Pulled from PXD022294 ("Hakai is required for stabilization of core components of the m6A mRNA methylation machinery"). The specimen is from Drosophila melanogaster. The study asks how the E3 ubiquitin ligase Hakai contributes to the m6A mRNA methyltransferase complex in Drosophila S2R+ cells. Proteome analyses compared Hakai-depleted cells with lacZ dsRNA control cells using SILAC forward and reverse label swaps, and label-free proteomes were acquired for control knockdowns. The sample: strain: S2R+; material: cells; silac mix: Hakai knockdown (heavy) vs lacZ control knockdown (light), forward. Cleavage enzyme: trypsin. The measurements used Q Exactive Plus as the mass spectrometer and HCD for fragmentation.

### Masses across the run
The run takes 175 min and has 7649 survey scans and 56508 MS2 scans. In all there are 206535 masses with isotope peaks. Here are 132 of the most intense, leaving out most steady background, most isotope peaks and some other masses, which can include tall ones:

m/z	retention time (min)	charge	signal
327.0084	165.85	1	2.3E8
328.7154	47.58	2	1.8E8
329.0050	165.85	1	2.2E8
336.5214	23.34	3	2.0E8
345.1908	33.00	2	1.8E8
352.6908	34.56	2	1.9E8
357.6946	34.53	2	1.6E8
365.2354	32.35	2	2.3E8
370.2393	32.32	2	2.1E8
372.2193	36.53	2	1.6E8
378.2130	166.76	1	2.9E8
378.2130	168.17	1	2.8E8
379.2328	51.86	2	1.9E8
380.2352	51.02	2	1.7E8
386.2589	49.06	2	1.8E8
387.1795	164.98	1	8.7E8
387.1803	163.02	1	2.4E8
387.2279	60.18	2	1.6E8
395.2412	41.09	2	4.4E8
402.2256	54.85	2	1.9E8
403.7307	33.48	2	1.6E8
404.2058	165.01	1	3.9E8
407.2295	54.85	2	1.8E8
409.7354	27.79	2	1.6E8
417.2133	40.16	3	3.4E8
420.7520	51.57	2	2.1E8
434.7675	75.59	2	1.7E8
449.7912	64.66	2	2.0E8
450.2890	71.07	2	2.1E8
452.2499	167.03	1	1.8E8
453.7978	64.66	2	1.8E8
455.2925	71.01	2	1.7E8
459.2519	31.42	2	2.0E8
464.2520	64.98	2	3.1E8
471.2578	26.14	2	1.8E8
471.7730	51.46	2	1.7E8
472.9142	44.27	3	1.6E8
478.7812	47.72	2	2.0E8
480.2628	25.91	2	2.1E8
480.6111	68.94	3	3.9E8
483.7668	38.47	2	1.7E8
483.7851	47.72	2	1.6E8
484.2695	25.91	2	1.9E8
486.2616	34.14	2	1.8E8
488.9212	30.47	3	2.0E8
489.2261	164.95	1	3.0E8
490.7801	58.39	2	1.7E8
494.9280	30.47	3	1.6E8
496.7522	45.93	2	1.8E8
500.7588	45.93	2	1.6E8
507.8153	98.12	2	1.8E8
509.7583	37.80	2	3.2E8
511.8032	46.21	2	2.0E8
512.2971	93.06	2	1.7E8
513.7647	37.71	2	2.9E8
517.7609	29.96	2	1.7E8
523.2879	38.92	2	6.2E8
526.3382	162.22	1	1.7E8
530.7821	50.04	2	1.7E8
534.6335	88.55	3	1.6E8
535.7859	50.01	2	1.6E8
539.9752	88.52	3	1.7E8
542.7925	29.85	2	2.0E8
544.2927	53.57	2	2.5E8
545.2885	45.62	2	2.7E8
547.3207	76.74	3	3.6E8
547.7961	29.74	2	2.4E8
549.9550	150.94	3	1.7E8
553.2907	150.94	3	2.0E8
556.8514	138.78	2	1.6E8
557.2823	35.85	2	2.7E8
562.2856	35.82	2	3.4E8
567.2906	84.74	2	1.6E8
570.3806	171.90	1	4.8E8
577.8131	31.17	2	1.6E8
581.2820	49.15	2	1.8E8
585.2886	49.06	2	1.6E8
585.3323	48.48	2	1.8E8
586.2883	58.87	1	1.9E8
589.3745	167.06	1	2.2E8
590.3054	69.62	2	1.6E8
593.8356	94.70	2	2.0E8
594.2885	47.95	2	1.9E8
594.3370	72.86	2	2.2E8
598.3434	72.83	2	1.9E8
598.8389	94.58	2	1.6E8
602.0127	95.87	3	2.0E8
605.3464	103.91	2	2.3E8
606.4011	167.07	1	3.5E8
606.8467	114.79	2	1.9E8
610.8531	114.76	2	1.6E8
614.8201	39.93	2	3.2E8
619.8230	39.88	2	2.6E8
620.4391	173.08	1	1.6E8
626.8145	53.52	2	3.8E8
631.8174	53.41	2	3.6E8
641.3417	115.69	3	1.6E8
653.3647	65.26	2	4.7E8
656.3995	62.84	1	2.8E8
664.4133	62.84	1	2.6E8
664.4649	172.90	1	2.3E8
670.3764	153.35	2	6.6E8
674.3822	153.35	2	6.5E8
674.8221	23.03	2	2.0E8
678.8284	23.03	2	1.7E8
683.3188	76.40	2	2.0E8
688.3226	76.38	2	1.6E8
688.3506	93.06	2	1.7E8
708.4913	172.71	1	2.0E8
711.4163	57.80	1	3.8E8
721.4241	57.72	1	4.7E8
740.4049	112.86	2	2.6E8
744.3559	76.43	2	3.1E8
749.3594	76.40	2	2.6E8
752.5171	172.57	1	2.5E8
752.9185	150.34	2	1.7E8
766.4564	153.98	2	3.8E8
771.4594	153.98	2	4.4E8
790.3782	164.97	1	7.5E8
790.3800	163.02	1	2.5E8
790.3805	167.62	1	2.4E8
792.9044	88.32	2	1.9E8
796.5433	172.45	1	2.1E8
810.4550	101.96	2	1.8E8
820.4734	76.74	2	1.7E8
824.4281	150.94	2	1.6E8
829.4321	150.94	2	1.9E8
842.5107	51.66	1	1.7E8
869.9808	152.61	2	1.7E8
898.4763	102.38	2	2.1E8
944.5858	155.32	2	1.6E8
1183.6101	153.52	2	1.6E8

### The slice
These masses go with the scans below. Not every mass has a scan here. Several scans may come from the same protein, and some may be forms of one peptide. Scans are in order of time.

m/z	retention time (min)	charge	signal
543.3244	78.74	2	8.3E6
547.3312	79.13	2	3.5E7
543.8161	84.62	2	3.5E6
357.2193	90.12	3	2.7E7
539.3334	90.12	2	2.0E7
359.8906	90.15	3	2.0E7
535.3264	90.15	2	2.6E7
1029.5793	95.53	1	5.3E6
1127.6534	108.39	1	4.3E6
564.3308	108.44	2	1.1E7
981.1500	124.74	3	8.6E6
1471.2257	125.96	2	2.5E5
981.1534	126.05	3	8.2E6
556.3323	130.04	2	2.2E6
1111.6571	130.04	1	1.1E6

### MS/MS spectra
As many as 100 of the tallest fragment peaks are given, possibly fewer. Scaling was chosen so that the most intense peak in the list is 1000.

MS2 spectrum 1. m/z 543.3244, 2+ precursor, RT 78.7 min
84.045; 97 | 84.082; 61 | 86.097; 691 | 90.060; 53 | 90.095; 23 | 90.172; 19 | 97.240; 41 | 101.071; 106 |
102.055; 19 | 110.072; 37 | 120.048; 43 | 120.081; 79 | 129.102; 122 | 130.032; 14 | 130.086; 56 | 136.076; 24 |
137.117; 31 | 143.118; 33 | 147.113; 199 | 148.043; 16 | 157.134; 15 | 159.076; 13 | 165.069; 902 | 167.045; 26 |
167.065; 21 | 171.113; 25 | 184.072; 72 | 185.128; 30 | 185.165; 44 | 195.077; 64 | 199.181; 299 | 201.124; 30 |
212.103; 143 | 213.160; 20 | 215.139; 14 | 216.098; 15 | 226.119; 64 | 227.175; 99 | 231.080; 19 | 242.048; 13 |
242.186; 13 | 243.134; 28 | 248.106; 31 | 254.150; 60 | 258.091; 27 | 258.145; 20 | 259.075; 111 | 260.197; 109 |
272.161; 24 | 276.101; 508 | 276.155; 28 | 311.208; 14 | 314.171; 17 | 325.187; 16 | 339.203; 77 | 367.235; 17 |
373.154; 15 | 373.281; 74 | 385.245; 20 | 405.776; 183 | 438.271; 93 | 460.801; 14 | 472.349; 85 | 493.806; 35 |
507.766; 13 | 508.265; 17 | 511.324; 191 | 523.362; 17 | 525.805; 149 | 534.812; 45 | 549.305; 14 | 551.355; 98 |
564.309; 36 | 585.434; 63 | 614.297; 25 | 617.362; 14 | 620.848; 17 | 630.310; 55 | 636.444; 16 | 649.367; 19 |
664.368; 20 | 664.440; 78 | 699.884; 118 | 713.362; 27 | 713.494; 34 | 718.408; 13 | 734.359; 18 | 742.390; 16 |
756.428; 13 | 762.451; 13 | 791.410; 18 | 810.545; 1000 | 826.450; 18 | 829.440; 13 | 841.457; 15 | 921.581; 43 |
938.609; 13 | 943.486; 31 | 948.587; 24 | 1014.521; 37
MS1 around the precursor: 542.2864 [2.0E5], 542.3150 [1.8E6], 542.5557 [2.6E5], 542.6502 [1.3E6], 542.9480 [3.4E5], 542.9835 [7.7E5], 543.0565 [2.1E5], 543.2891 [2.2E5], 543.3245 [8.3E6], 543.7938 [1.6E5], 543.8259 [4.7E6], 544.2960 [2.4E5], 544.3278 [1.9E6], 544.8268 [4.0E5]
Peaks accounted for: 147.113 [y1 +K], 260.197 [y2 +L], 373.281 [y3 +L], 472.349 [y4 +V], 585.434 [y5 +I], 713.494 [y6 +Q], 810.545 [y7 +P], 405.776 [y7++], 938.609 [y8 +Q], 276.101 [b2 +M(ox)Q], 373.154 [b3 +P], 614.297 [b5 +QI], 713.362 [b6 +V], 826.450 [b7 +L], 129.102 [y1-H2O], 130.086 [y1-NH3], 242.186 [y2-H2O], 921.581 [y8-NH3], 212.103 [b2-CH4SO], 258.091 [b2-H2O], 259.075 [b2-NH3], 649.367 [b6-CH4SO], 762.451 [b7-CH4SO], 120.048 [a1], 248.106 [a2], 511.324 [precursor-CH4SO++], 534.812 [precursor-NH3++], 185.165 [int(IV-CO)], 199.181 [int(LL-CO)], 213.160 [int(IV)], 226.119 [int(QP)], 227.175 [int(LL)], 339.203 [int(PQI)], 438.271 [int(PQIV)], 551.355 [int(PQIVL)], 664.440 [int(PQIVLL)], 84.045 [immonium Q-NH3], 84.082 [immonium K-NH3], 86.097 [immonium L/I], 101.071 [immonium Q]
Rank 1: M(ox)QPQIVLLK, 99%
From: T-complex protein 1 subunit eta (CCT7, Q9VHL2)

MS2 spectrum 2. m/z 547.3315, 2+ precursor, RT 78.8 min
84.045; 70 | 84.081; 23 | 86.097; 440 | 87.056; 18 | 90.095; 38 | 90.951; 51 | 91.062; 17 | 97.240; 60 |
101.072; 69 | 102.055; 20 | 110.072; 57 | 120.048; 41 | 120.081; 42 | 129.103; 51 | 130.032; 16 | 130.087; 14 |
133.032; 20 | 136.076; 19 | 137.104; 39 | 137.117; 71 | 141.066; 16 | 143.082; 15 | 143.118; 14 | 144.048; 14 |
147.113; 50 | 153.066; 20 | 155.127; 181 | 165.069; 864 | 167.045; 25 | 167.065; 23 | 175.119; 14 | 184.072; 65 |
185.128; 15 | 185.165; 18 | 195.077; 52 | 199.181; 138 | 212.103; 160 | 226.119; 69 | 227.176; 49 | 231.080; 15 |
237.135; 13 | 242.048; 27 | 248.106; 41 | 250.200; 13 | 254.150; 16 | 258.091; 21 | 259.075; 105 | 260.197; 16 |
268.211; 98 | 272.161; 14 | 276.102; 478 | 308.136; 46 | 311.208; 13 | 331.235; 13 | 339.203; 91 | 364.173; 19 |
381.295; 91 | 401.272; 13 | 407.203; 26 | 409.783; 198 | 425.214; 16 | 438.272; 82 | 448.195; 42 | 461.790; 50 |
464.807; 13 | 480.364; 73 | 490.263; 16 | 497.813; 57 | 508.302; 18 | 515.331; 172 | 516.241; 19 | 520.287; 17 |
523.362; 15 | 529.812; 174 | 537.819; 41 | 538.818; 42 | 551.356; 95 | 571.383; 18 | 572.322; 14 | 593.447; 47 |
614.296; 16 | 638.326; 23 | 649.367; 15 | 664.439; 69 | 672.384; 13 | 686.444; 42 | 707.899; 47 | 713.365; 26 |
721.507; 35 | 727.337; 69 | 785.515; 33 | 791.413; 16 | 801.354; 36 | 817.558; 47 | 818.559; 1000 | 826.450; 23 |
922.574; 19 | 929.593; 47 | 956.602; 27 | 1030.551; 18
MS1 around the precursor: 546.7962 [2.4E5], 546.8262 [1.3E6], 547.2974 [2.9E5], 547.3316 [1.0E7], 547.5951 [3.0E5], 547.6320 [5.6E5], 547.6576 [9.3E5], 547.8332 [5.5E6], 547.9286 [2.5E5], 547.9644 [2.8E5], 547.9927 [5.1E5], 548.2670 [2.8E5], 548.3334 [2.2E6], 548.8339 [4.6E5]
Compared with scan 1, this peptide measures about 8.01 Da heavier. Recurring here: that scan's b2, b5, b6 and b7. Shifted by that mass: scan 1's y1 to 155.127, y2 to 268.211, y3 to 381.295, y4 to 480.364, y5 to 593.447.
Peaks accounted for: 155.127 [y1 +K(+8)], 268.211 [y2 +L], 381.295 [y3 +L], 480.364 [y4 +V], 593.447 [y5 +I], 721.507 [y6 +Q], 818.559 [y7 +P], 409.783 [y7++], 276.102 [b2 +M(ox)Q], 614.296 [b5 +PQI], 713.365 [b6 +V], 826.450 [b7 +L], 137.117 [y1-H2O], 250.200 [y2-H2O], 401.272 [y7-NH3++], 929.593 [y8-NH3], 212.103 [b2-CH4SO], 258.091 [b2-H2O], 259.075 [b2-NH3], 649.367 [b6-CH4SO], 120.048 [a1], 248.106 [a2], 515.331 [precursor-CH4SO++], 538.818 [precursor-NH3++], 199.181 [int(LL-CO)], 226.119 [int(QP)], 227.176 [int(LL)], 339.203 [int(PQI)], 438.272 [int(PQIV)], 551.356 [int(PQIVL)], 664.439 [int(PQIVLL)], 84.045 [immonium Q-NH3], 86.097 [immonium L/I], 101.072 [immonium Q]
Rank 1: M(ox)QPQIVLLK(+8), 99%
From: T-complex protein 1 subunit eta (CCT7, Q9VHL2)

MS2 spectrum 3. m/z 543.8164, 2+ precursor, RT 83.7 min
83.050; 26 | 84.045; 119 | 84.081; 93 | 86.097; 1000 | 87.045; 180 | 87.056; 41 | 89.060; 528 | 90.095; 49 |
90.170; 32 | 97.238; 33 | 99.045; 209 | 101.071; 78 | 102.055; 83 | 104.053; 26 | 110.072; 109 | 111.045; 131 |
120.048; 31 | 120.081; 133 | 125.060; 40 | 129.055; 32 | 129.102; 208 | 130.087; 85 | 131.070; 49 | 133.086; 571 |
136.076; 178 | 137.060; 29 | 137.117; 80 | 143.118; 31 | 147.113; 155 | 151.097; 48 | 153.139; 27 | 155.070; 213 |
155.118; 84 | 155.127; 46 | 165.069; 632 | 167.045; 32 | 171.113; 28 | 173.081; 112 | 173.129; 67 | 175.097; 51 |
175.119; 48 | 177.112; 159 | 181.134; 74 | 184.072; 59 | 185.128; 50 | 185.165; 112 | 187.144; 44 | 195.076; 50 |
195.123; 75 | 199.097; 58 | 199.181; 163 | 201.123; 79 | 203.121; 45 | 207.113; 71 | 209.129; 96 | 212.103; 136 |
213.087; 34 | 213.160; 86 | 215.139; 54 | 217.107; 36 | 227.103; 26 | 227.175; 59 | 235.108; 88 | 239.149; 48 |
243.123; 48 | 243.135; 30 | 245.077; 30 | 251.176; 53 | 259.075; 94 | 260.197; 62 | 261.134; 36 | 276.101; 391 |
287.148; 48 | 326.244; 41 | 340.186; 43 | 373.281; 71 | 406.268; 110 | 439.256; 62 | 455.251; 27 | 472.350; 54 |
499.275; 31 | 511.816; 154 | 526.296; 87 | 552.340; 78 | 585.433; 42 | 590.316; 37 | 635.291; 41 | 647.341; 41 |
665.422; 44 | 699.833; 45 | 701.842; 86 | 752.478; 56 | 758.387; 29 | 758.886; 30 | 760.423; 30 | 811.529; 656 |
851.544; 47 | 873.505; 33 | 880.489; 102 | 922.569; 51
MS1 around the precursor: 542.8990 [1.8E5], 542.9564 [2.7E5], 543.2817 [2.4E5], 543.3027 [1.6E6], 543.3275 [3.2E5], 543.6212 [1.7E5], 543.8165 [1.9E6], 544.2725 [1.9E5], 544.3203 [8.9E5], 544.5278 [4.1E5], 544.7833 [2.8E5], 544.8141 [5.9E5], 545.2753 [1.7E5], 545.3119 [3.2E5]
Against scan 1, this peptide measures about 0.98 Da heavier. The peaks in common include scan 1's b2, y1, y2, y3, y4 and y5. Moved by the same mass, divided by the ion's charge: scan 1's y7 to 811.529, y7++ to 406.268.
Peaks accounted for: 147.113 [y1 +K], 260.197 [y2 +L], 373.281 [y3 +L], 472.350 [y4 +V], 585.433 [y5 +I], 811.529 [y7 +PQ(deam)], 406.268 [y7++], 276.101 [b2 +M(ox)Q], 129.102 [y1-H2O], 130.087 [y1-NH3], 922.569 [y8-NH3], 212.103 [b2-CH4SO], 259.075 [b2-NH3], 120.048 [a1], 511.816 [precursor-CH4SO++], 326.244 [int(IVL)], 340.186 [int(PQ(deam)I)], 439.256 [int(PQ(deam)IV)], 552.340 [int(PQ(deam)IVL)], 665.422 [int(PQ(deam)IVLL)], 84.045 [immonium Q-NH3], 84.081 [immonium K-NH3], 86.097 [immonium L/I], 101.071 [immonium Q], 104.053 [immonium M]
Rank 1: M(ox)QPQ(deam)IVLLK, 98%
From: T-complex protein 1 subunit eta (CCT7, Q9VHL2)

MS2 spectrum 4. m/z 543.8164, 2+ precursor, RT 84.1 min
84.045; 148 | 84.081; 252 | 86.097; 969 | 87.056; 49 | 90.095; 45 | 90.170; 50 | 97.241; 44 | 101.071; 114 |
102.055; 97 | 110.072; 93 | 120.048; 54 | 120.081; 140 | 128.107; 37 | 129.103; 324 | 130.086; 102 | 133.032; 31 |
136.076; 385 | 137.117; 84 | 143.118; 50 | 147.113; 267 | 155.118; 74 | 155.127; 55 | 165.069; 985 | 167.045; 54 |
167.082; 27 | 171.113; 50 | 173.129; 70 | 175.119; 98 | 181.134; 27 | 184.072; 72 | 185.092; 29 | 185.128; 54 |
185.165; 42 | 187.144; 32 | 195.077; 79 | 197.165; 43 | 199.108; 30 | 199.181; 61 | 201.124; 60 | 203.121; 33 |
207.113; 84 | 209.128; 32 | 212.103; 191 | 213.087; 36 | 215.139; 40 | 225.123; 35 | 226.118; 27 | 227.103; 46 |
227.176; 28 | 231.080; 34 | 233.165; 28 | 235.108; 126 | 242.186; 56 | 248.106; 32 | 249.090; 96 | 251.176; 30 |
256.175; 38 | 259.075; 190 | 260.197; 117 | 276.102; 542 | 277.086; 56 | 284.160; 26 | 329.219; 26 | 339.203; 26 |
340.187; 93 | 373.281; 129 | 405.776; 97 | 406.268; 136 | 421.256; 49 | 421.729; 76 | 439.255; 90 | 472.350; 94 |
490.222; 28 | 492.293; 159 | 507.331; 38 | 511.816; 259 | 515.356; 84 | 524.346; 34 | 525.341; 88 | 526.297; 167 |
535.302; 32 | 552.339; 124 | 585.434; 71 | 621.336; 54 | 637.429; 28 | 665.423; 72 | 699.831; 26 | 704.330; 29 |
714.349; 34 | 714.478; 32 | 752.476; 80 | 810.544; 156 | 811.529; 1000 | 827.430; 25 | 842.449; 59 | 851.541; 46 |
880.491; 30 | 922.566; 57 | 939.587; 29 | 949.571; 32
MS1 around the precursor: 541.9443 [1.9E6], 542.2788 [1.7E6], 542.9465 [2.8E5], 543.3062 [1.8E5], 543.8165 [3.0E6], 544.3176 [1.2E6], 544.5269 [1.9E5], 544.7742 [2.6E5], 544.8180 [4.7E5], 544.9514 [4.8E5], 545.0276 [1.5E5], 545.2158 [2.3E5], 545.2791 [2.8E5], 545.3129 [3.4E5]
The same precursor as scan 3 and at about the same time. The peaks in common include that scan's b2, y1, y2, y3, y4, y5, y7 and y7++.
Peaks accounted for: 147.113 [y1 +K], 260.197 [y2 +L], 373.281 [y3 +L], 472.350 [y4 +V], 585.434 [y5 +I], 714.478 [y6 +Q(deam)], 811.529 [y7 +P], 406.268 [y7++], 939.587 [y8 +Q], 276.102 [b2 +M(ox)Q], 714.349 [b6], 827.430 [b7 +L], 129.103 [y1-H2O], 130.086 [y1-NH3], 242.186 [y2-H2O], 922.566 [y8-NH3], 212.103 [b2-CH4SO], 259.075 [b2-NH3], 120.048 [a1], 248.106 [a2], 511.816 [precursor-CH4SO++], 535.302 [precursor-NH3++], 340.187 [int(PQ(deam)I)], 439.255 [int(PQ(deam)IV)], 552.339 [int(PQ(deam)IVL)], 665.423 [int(PQ(deam)IVLL)], 84.045 [immonium Q-NH3], 84.081 [immonium K-NH3], 86.097 [immonium L/I], 101.071 [immonium Q]
Rank 1: M(ox)QPQ(deam)IVLLK, 99%
From: T-complex protein 1 subunit eta (CCT7, Q9VHL2)

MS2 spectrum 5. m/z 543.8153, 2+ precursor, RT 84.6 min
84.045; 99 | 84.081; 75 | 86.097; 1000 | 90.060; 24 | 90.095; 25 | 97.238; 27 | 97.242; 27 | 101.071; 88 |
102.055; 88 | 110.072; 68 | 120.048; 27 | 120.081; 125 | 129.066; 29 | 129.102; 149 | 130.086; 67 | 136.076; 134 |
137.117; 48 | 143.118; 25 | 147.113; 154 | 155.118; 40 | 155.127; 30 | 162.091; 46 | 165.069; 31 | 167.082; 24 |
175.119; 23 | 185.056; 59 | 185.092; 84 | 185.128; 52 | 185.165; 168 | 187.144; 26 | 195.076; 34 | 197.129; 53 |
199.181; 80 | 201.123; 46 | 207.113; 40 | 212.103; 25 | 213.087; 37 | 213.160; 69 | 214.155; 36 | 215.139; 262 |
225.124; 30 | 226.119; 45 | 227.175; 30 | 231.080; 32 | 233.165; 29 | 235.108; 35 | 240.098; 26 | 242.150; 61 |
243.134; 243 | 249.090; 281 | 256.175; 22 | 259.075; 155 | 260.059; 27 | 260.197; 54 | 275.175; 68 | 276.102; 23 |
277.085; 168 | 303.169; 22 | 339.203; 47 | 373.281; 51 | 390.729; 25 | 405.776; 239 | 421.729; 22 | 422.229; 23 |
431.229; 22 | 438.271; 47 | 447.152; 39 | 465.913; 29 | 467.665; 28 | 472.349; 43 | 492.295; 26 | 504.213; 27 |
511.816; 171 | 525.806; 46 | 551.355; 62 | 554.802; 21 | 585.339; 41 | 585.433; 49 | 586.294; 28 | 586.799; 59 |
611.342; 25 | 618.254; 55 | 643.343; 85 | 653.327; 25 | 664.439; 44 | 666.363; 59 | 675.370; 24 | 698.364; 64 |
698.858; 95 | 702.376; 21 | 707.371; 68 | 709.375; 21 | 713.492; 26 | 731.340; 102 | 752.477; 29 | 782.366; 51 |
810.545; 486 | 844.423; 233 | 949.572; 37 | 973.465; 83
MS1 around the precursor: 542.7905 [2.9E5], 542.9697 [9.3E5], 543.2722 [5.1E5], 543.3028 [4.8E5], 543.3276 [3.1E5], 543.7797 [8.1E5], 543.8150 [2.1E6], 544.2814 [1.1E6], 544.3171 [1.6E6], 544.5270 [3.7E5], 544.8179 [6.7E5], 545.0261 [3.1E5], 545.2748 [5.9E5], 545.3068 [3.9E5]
The same precursor as scan 3. A modification may sit on another residue here, which would move the fragments between the two sites. Shared peaks include that scan's y1, y2, y3, y4 and y5.
Peaks accounted for: 147.113 [y1 +K], 260.197 [y2 +L], 373.281 [y3 +L], 472.349 [y4 +V], 585.433 [y5 +I], 713.492 [y6 +Q], 810.545 [y7 +P], 405.776 [y7++], 277.085 [b2 +M(ox)Q(deam)], 129.102 [y1-H2O], 130.086 [y1-NH3], 213.087 [b2-CH4SO], 259.075 [b2-H2O], 260.059 [b2-NH3], 120.048 [a1], 249.090 [a2], 511.816 [precursor-CH4SO++], 339.203 [int(PQI)], 438.271 [int(PQIV)], 551.355 [int(PQIVL)], 664.439 [int(PQIVLL)], 84.045 [immonium Q-NH3], 84.081 [immonium K-NH3], 86.097 [immonium L/I], 101.071 [immonium Q]
Rank 1: M(ox)Q(deam)PQIVLLK, 99%
From: T-complex protein 1 subunit eta (CCT7, Q9VHL2)

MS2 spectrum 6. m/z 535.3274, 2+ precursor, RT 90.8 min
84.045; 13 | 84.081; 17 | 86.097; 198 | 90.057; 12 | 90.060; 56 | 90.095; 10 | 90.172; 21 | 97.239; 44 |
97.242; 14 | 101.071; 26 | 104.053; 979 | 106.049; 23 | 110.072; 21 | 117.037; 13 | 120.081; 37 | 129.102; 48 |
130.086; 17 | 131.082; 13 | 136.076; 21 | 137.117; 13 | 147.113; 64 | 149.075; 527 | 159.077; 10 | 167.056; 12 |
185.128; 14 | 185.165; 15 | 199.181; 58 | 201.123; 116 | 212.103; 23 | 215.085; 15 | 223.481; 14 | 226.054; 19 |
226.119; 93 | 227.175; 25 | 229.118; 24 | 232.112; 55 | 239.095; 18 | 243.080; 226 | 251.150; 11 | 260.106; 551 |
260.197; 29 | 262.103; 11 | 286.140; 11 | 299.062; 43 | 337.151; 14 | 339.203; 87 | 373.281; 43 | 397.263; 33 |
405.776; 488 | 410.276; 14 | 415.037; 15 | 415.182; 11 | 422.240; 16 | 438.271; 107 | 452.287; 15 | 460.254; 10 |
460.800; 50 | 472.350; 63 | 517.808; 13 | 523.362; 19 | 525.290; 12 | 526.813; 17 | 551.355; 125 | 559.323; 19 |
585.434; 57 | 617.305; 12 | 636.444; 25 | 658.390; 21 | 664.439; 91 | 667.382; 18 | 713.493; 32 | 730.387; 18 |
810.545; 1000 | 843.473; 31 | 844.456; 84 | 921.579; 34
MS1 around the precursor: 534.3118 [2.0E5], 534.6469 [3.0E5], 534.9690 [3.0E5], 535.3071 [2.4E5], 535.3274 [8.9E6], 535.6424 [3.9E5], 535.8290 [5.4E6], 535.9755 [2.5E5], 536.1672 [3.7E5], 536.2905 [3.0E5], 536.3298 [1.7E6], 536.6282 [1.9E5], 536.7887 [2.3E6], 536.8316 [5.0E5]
Relative to scan 1, this peptide measures about 15.99 Da lighter. Recurring here: that scan's y1, y2, y3, y4, y5, y6, y7 and y7++. Moved by the same mass: that scan's b2 to 260.106.
Peaks accounted for: 147.113 [y1 +K], 260.197 [y2 +L], 373.281 [y3 +L], 472.350 [y4 +V], 585.434 [y5 +I], 713.493 [y6 +Q], 810.545 [y7 +P], 405.776 [y7++], 260.106 [b2 +MQ], 129.102 [y1-H2O], 130.086 [y1-NH3], 397.263 [y7-NH3++], 921.579 [y8-NH3], 243.080 [b2-NH3], 232.112 [a2], 526.813 [precursor-NH3++], 199.181 [int(LL-CO)], 226.119 [int(QP)], 227.175 [int(LL)], 339.203 [int(PQI)], 438.271 [int(PQIV)], 551.355 [int(PQIVL)], 664.439 [int(PQIVLL)], 84.045 [immonium Q-NH3], 84.081 [immonium K-NH3], 86.097 [immonium L/I], 101.071 [immonium Q], 104.053 [immonium M]
Rank 1: MQPQIVLLK, 99%
From: T-complex protein 1 subunit eta (CCT7, Q9VHL2)

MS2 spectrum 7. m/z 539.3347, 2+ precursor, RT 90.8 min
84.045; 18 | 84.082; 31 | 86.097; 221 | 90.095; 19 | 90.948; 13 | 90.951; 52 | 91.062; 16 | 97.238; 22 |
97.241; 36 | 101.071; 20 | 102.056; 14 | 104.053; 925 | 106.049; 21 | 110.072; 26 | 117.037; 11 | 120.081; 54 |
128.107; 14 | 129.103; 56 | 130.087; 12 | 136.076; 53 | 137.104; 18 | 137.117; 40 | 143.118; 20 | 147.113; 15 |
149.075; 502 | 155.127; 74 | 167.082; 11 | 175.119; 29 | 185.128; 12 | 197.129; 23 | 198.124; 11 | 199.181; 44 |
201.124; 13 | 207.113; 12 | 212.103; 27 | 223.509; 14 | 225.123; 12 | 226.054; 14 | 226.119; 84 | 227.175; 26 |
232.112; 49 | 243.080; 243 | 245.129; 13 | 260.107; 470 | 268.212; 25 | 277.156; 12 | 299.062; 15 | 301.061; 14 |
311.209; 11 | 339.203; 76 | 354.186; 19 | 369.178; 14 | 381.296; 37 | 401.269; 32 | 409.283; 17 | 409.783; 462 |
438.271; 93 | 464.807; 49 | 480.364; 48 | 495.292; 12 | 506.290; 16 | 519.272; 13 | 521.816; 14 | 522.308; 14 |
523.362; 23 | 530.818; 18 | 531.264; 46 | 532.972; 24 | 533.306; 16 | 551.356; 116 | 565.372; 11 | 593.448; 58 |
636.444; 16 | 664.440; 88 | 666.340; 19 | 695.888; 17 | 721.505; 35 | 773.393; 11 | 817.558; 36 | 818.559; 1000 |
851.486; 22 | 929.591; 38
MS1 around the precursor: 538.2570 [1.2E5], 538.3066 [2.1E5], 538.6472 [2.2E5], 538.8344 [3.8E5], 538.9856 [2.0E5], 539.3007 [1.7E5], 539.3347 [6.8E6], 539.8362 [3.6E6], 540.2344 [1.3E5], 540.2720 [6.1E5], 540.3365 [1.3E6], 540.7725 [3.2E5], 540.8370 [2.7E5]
Against scan 6, the neutral mass is about 8.01 Da heavier. Recurring here: that scan's b2. Moved by the same mass: that scan's y1 to 155.127, y2 to 268.212, y3 to 381.296, y4 to 480.364, y5 to 593.448.
Peaks accounted for: 155.127 [y1 +K(+8)], 268.212 [y2 +L], 381.296 [y3 +L], 480.364 [y4 +V], 593.448 [y5 +I], 721.505 [y6 +Q], 818.559 [y7 +P], 409.783 [y7++], 260.107 [b2 +MQ], 137.117 [y1-H2O], 401.269 [y7-NH3++], 929.591 [y8-NH3], 243.080 [b2-NH3], 232.112 [a2], 530.818 [precursor-NH3++], 198.124 [int(QP-CO)], 199.181 [int(LL-CO)], 226.119 [int(QP)], 227.175 [int(LL)], 339.203 [int(PQI)], 438.271 [int(PQIV)], 551.356 [int(PQIVL)], 664.440 [int(PQIVLL)], 84.045 [immonium Q-NH3], 86.097 [immonium L/I], 101.071 [immonium Q], 104.053 [immonium M]
Rank 1: MQPQIVLLK(+8), 99%
From: T-complex protein 1 subunit eta (CCT7, Q9VHL2)

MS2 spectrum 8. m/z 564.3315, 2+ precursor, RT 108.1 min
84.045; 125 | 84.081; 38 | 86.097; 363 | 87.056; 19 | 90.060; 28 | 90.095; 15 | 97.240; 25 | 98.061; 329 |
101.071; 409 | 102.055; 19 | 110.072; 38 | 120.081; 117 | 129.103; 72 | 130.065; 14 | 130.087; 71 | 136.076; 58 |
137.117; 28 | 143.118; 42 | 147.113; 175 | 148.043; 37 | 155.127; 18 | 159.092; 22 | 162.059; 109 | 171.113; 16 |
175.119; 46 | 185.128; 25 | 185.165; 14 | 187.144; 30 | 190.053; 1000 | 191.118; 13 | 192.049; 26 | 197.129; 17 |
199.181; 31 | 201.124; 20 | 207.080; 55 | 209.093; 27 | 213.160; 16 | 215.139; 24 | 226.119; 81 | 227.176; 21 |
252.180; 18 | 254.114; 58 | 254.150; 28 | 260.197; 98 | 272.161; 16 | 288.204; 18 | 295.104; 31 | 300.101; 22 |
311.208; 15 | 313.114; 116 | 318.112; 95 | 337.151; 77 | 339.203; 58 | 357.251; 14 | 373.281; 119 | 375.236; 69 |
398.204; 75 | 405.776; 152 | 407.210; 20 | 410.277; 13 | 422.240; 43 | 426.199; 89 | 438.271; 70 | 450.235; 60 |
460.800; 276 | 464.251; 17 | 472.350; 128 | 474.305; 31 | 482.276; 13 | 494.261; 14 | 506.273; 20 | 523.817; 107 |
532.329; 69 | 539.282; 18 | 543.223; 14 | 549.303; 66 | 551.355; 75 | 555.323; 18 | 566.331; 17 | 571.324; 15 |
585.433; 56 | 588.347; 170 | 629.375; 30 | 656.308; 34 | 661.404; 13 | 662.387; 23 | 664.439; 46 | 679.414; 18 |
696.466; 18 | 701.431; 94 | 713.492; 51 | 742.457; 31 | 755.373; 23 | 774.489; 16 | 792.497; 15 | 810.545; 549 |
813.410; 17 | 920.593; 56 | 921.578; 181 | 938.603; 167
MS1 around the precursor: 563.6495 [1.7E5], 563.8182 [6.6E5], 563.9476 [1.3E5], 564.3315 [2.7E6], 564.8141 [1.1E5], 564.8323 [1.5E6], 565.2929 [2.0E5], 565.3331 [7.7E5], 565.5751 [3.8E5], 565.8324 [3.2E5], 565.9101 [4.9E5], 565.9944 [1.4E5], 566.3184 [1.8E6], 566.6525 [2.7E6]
Compared with scan 1, this peptide measures about 42.01 Da heavier. The peaks in common include that scan's y2, y3, y4, y5, y6, y7, y7++ and y8. Shifted by that mass: that scan's b2 to 318.112, b5 to 656.308, b6 to 755.373.
Peaks accounted for: 147.113 [y1 +K], 260.197 [y2 +L], 373.281 [y3 +L], 472.350 [y4 +V], 585.433 [y5 +I], 713.492 [y6 +Q], 357.251 [y6++], 810.545 [y7 +P], 405.776 [y7++], 938.603 [y8 +Q], 190.053 [b1 +(ac)-M(ox)], 318.112 [b2 +Q], 543.223 [b4 +PQ], 656.308 [b5 +I], 755.373 [b6 +V], 129.103 [y1-H2O], 130.087 [y1-NH3], 696.466 [y6-NH3], 921.578 [y8-NH3], 254.114 [b2-CH4SO], 300.101 [b2-H2O], 162.059 [a1], 532.329 [precursor-CH4SO++], 555.323 [precursor-H2O++], 185.165 [int(IV-CO)], 199.181 [int(LL-CO)], 213.160 [int(IV)], 226.119 [int(QP)], 227.176 [int(LL)], 339.203 [int(PQI)], 438.271 [int(PQIV)], 551.355 [int(PQIVL)], 664.439 [int(PQIVLL)], 84.045 [immonium Q-NH3], 84.081 [immonium K-NH3], 86.097 [immonium L/I], 101.071 [immonium Q]
Rank 1: (ac)-M(ox)QPQIVLLK, 99%
From: T-complex protein 1 subunit eta (CCT7, Q9VHL2)

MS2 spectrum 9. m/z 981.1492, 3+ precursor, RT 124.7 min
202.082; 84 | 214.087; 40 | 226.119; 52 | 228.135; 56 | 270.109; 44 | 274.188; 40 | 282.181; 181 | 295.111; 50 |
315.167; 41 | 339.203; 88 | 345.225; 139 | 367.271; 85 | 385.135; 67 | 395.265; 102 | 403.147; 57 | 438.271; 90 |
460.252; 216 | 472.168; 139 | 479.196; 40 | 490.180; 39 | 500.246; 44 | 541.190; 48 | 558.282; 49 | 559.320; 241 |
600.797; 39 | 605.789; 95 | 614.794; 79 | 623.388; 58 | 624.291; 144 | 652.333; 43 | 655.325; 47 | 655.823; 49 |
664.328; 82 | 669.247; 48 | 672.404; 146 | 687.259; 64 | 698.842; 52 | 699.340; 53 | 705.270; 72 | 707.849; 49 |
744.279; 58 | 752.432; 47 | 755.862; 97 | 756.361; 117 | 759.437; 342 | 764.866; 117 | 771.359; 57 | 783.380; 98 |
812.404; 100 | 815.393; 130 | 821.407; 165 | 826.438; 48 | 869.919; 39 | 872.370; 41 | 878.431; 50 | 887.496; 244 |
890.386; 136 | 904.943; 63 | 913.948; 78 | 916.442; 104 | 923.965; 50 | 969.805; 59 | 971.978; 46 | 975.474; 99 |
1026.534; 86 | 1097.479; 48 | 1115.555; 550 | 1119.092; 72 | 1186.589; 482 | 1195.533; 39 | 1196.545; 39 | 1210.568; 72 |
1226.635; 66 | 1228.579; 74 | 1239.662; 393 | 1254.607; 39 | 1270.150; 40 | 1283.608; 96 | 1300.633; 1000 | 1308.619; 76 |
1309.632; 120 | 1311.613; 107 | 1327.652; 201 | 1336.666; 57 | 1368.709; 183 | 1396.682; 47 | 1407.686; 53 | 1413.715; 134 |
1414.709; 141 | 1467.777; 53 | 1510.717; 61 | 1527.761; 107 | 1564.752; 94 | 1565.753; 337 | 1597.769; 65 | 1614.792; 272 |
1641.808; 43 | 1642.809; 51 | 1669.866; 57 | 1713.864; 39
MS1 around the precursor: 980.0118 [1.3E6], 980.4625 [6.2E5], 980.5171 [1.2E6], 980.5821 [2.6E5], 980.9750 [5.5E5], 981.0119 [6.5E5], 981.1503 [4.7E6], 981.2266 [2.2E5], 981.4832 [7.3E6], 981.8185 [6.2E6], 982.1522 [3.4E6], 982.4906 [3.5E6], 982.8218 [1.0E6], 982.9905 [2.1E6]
Peaks accounted for: 274.188 [y2 +VR], 345.225 [y3 +A], 460.252 [y4 +D], 559.320 [y5 +V], 672.404 [y6 +I], 759.437 [y7 +S], 887.496 [y8 +Q], 1115.555 [y9 +C(nem)], 558.282 [y9++], 1186.589 [y10 +A], 1300.633 [y11 +N], 1413.715 [y12 +I], 1527.761 [y13 +N], 1614.792 [y14 +S], 1713.864 [y15 +V], 1026.534 [y18++ +PQL], 1119.092 [y20++ +GK], 1226.635 [y22++ +SQ], 1270.150 [y23++ +S], 403.147 [b4], 490.180 [b5 +S], 705.270 [b7 +SQ], 890.386 [b9 +GK], 1228.579 [b12 +PQL], 614.794 [b12++], 1327.652 [b13 +V], 664.328 [b13++], 707.849 [b14++ +S], 764.866 [b15++ +N], 1641.808 [b16 +I], 821.407 [b16++], 878.431 [b17++ +N], 913.948 [b18++ +A], 1283.608 [y11-NH3], 1597.769 [y14-NH3], 270.109 [b3-H2O], 385.135 [b4-H2O], 472.168 [b5-H2O], 687.259 [b7-H2O], 744.279 [b8-H2O], 872.370 [b9-H2O], 1097.479 [b11-H2O], 1210.568 [b12-H2O], 605.789 [b12-H2O++], 1309.632 [b13-H2O], 655.325 [b13-H2O++], 1396.682 [b14-H2O], 698.842 [b14-H2O++], 1510.717 [b15-H2O], 755.862 [b15-H2O++], 812.404 [b16-H2O++], 869.919 [b17-NH3++], 904.943 [b18-H2O++], 975.474 [precursor-NH3+++], 202.082 [int(SN)], 226.119 [int(PQ)], 228.135 [int(NI)], 315.167 [int(SNI)], 339.203 [int(PQL)], 438.271 [int(PQLV)], 655.823 [b13-H2O++ isotope], 699.340 [b14-H2O++ isotope], 756.361 [b15-H2O++ isotope], 1414.709 [y12 isotope], 1642.809 [b16 isotope]
Rank 1: EGTDSSQGKPQLVSNINAC(nem)QSIVDAVR, 99%
From: T-complex protein 1 subunit eta (CCT7, Q9VHL2)

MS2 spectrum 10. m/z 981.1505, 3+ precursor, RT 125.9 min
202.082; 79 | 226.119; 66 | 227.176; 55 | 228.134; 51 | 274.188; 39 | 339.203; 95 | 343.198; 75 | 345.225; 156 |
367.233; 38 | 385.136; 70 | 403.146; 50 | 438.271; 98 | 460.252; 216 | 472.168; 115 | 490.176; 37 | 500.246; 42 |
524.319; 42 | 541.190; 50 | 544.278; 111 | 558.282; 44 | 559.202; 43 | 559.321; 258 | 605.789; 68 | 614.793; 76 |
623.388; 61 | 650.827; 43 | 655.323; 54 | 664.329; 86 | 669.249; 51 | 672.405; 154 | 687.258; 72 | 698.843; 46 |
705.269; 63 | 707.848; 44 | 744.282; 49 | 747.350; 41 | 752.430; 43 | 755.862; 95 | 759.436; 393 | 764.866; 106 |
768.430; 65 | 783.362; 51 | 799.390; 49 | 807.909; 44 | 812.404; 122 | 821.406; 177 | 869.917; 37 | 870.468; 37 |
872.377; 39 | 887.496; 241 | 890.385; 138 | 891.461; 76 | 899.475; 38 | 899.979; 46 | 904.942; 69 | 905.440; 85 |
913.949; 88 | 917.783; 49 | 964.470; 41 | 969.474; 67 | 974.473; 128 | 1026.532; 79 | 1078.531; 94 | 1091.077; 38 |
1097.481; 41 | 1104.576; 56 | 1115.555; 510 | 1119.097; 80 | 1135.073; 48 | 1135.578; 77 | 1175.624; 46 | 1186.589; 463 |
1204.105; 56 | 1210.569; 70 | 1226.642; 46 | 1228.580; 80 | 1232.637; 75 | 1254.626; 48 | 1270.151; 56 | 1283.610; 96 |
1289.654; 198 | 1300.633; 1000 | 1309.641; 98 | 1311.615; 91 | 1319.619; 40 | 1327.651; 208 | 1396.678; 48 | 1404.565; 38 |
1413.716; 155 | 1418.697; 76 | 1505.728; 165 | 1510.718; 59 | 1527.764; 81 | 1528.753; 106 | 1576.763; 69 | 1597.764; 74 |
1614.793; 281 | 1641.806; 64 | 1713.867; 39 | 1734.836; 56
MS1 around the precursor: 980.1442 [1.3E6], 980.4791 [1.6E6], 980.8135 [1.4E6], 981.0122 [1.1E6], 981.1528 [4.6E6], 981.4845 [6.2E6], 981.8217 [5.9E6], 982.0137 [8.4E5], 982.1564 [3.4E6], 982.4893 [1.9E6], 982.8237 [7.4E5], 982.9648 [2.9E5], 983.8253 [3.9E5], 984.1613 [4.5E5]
Same precursor as scan 9. Shared peaks include scan 9's y12, y13, y14, y15, y18++, y20++, y22++ and y23++.
Peaks accounted for: 274.188 [y2 +VR], 345.225 [y3 +A], 460.252 [y4 +D], 559.321 [y5 +V], 672.405 [y6 +I], 759.436 [y7 +S], 887.496 [y8 +Q], 1115.555 [y9 +C(nem)], 558.282 [y9++], 1186.589 [y10 +A], 1300.633 [y11 +N], 1413.716 [y12 +I], 1527.764 [y13 +N], 1614.793 [y14 +S], 1713.867 [y15 +V], 1026.532 [y18++ +PQL], 1119.097 [y20++ +GK], 1226.642 [y22++ +SQ], 1270.151 [y23++ +S], 403.146 [b4], 490.176 [b5 +S], 705.269 [b7 +SQ], 890.385 [b9 +GK], 1228.580 [b12 +PQL], 614.793 [b12++], 1327.651 [b13 +V], 664.329 [b13++], 707.848 [b14++ +S], 764.866 [b15++ +N], 1641.806 [b16 +I], 821.406 [b16++], 913.949 [b18++ +NA], 870.468 [y8-NH3], 1283.610 [y11-NH3], 1597.764 [y14-NH3], 799.390 [y14-NH3++], 385.136 [b4-H2O], 472.168 [b5-H2O], 559.202 [b6-H2O], 687.258 [b7-H2O], 744.282 [b8-H2O], 872.377 [b9-H2O], 1097.481 [b11-H2O], 1210.569 [b12-H2O], 605.789 [b12-H2O++], 1309.641 [b13-H2O], 655.323 [b13-H2O++], 1396.678 [b14-H2O], 698.843 [b14-H2O++], 1510.718 [b15-H2O], 755.862 [b15-H2O++], 812.404 [b16-H2O++], 869.917 [b17-NH3++], 904.942 [b18-H2O++], 905.440 [b18-NH3++], 202.082 [int(SN)], 226.119 [int(PQ)], 228.134 [int(NI)], 339.203 [int(PQL)], 438.271 [int(PQLV)]
Rank 1: EGTDSSQGKPQLVSNINAC(nem)QSIVDAVR, 99%
From: T-complex protein 1 subunit eta (CCT7, Q9VHL2)
Probable second peptide in the scan: IISAASEGGANVFTVSYFK, 2+, precursor 981.01. Ions: 227.176 [b2], 544.278 [y4], 891.461 [y7], 1104.576 [y9], 1232.637 [y11], 1289.654 [y12], 1418.697 [y13], 1505.728 [y14], 1576.763 [y15], 1734.836 [y17]

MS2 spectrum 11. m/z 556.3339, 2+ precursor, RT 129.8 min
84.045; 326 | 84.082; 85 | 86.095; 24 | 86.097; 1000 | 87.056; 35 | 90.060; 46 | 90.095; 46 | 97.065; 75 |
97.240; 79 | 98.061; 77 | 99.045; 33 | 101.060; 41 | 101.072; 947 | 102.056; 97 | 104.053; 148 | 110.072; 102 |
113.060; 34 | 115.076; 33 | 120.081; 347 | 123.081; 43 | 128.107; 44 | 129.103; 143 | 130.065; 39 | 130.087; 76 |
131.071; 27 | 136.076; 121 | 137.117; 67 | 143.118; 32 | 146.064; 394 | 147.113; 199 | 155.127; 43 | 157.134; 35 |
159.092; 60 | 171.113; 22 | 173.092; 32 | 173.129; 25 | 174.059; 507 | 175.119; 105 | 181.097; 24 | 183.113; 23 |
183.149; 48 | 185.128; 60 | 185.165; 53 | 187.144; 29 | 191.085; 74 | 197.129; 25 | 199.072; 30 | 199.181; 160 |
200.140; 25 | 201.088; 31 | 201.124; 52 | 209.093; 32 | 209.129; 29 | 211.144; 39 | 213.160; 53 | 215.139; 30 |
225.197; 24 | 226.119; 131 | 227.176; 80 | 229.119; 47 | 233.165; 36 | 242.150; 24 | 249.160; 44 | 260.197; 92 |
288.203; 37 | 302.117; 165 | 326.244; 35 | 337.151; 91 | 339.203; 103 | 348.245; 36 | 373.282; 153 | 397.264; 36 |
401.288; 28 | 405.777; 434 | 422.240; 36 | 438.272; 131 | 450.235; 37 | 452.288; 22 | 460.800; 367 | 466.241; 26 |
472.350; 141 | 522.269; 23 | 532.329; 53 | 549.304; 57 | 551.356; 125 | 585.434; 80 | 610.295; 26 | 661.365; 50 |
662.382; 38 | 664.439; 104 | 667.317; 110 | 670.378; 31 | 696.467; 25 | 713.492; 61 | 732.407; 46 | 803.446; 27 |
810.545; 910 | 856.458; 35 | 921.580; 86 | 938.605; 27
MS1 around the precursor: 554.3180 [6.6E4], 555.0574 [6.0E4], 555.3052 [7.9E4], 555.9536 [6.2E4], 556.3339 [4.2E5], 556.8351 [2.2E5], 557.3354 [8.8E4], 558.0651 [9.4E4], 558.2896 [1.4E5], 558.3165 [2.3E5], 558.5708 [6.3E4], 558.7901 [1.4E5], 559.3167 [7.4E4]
Against scan 8, this peptide measures about 16.00 Da lighter. Recurring here: that scan's y2, y3, y4, y5, y6, y7, y7++ and y8. Moved by the same mass: that scan's b1 to 174.059, b2 to 302.117.
Peaks accounted for: 147.113 [y1 +K], 260.197 [y2 +L], 373.282 [y3 +L], 472.350 [y4 +V], 585.434 [y5 +I], 713.492 [y6 +Q], 810.545 [y7 +P], 405.777 [y7++], 938.605 [y8 +Q], 174.059 [b1 +(ac)-M], 302.117 [b2 +Q], 129.103 [y1-H2O], 130.087 [y1-NH3], 696.467 [y6-NH3], 397.264 [y7-NH3++], 921.580 [y8-NH3], 146.064 [a1], 185.165 [int(IV-CO)], 199.181 [int(LL-CO)], 213.160 [int(IV)], 226.119 [int(QP)], 227.176 [int(LL)], 242.150 [int(QI)], 326.244 [int(IVL)], 339.203 [int(PQI)], 438.272 [int(PQIV)], 551.356 [int(PQIVL)], 664.439 [int(PQIVLL)], 84.045 [immonium Q-NH3], 84.082 [immonium K-NH3], 86.097 [immonium L/I], 101.072 [immonium Q], 104.053 [immonium M]
Rank 1: (ac)-MQPQIVLLK, 99%
From: T-complex protein 1 subunit eta (CCT7, Q9VHL2)

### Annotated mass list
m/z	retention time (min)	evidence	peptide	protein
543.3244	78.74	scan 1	M(ox)QPQIVLLK	CCT7
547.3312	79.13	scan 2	M(ox)QPQIVLLK(+8)	CCT7
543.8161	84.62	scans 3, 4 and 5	M(ox)Q(deam)PQIVLLK	CCT7
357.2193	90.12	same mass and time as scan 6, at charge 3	MQPQIVLLK	CCT7
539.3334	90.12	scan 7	MQPQIVLLK(+8)	CCT7
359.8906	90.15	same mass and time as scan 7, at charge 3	MQPQIVLLK(+8)	CCT7
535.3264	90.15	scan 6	MQPQIVLLK	CCT7
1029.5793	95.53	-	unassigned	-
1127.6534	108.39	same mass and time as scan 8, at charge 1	(ac)-M(ox)QPQIVLLK	CCT7
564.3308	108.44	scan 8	(ac)-M(ox)QPQIVLLK	CCT7
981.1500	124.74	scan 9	EGTDSSQGKPQLVSNINAC(nem)QSIVDAVR	CCT7
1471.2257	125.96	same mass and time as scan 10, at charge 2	EGTDSSQGKPQLVSNINAC(nem)QSIVDAVR	CCT7
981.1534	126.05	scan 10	EGTDSSQGKPQLVSNINAC(nem)QSIVDAVR	CCT7
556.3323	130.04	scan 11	(ac)-MQPQIVLLK	CCT7
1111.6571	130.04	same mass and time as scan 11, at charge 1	(ac)-MQPQIVLLK	CCT7

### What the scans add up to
- Scans 1, 2, 3, 4, 5, 6, 7, 8, 9, 10 and 11: 2 peptides of T-complex protein 1 subunit eta (CCT7, Q9VHL2). These scans cover residues 1-36 of its 544 residues.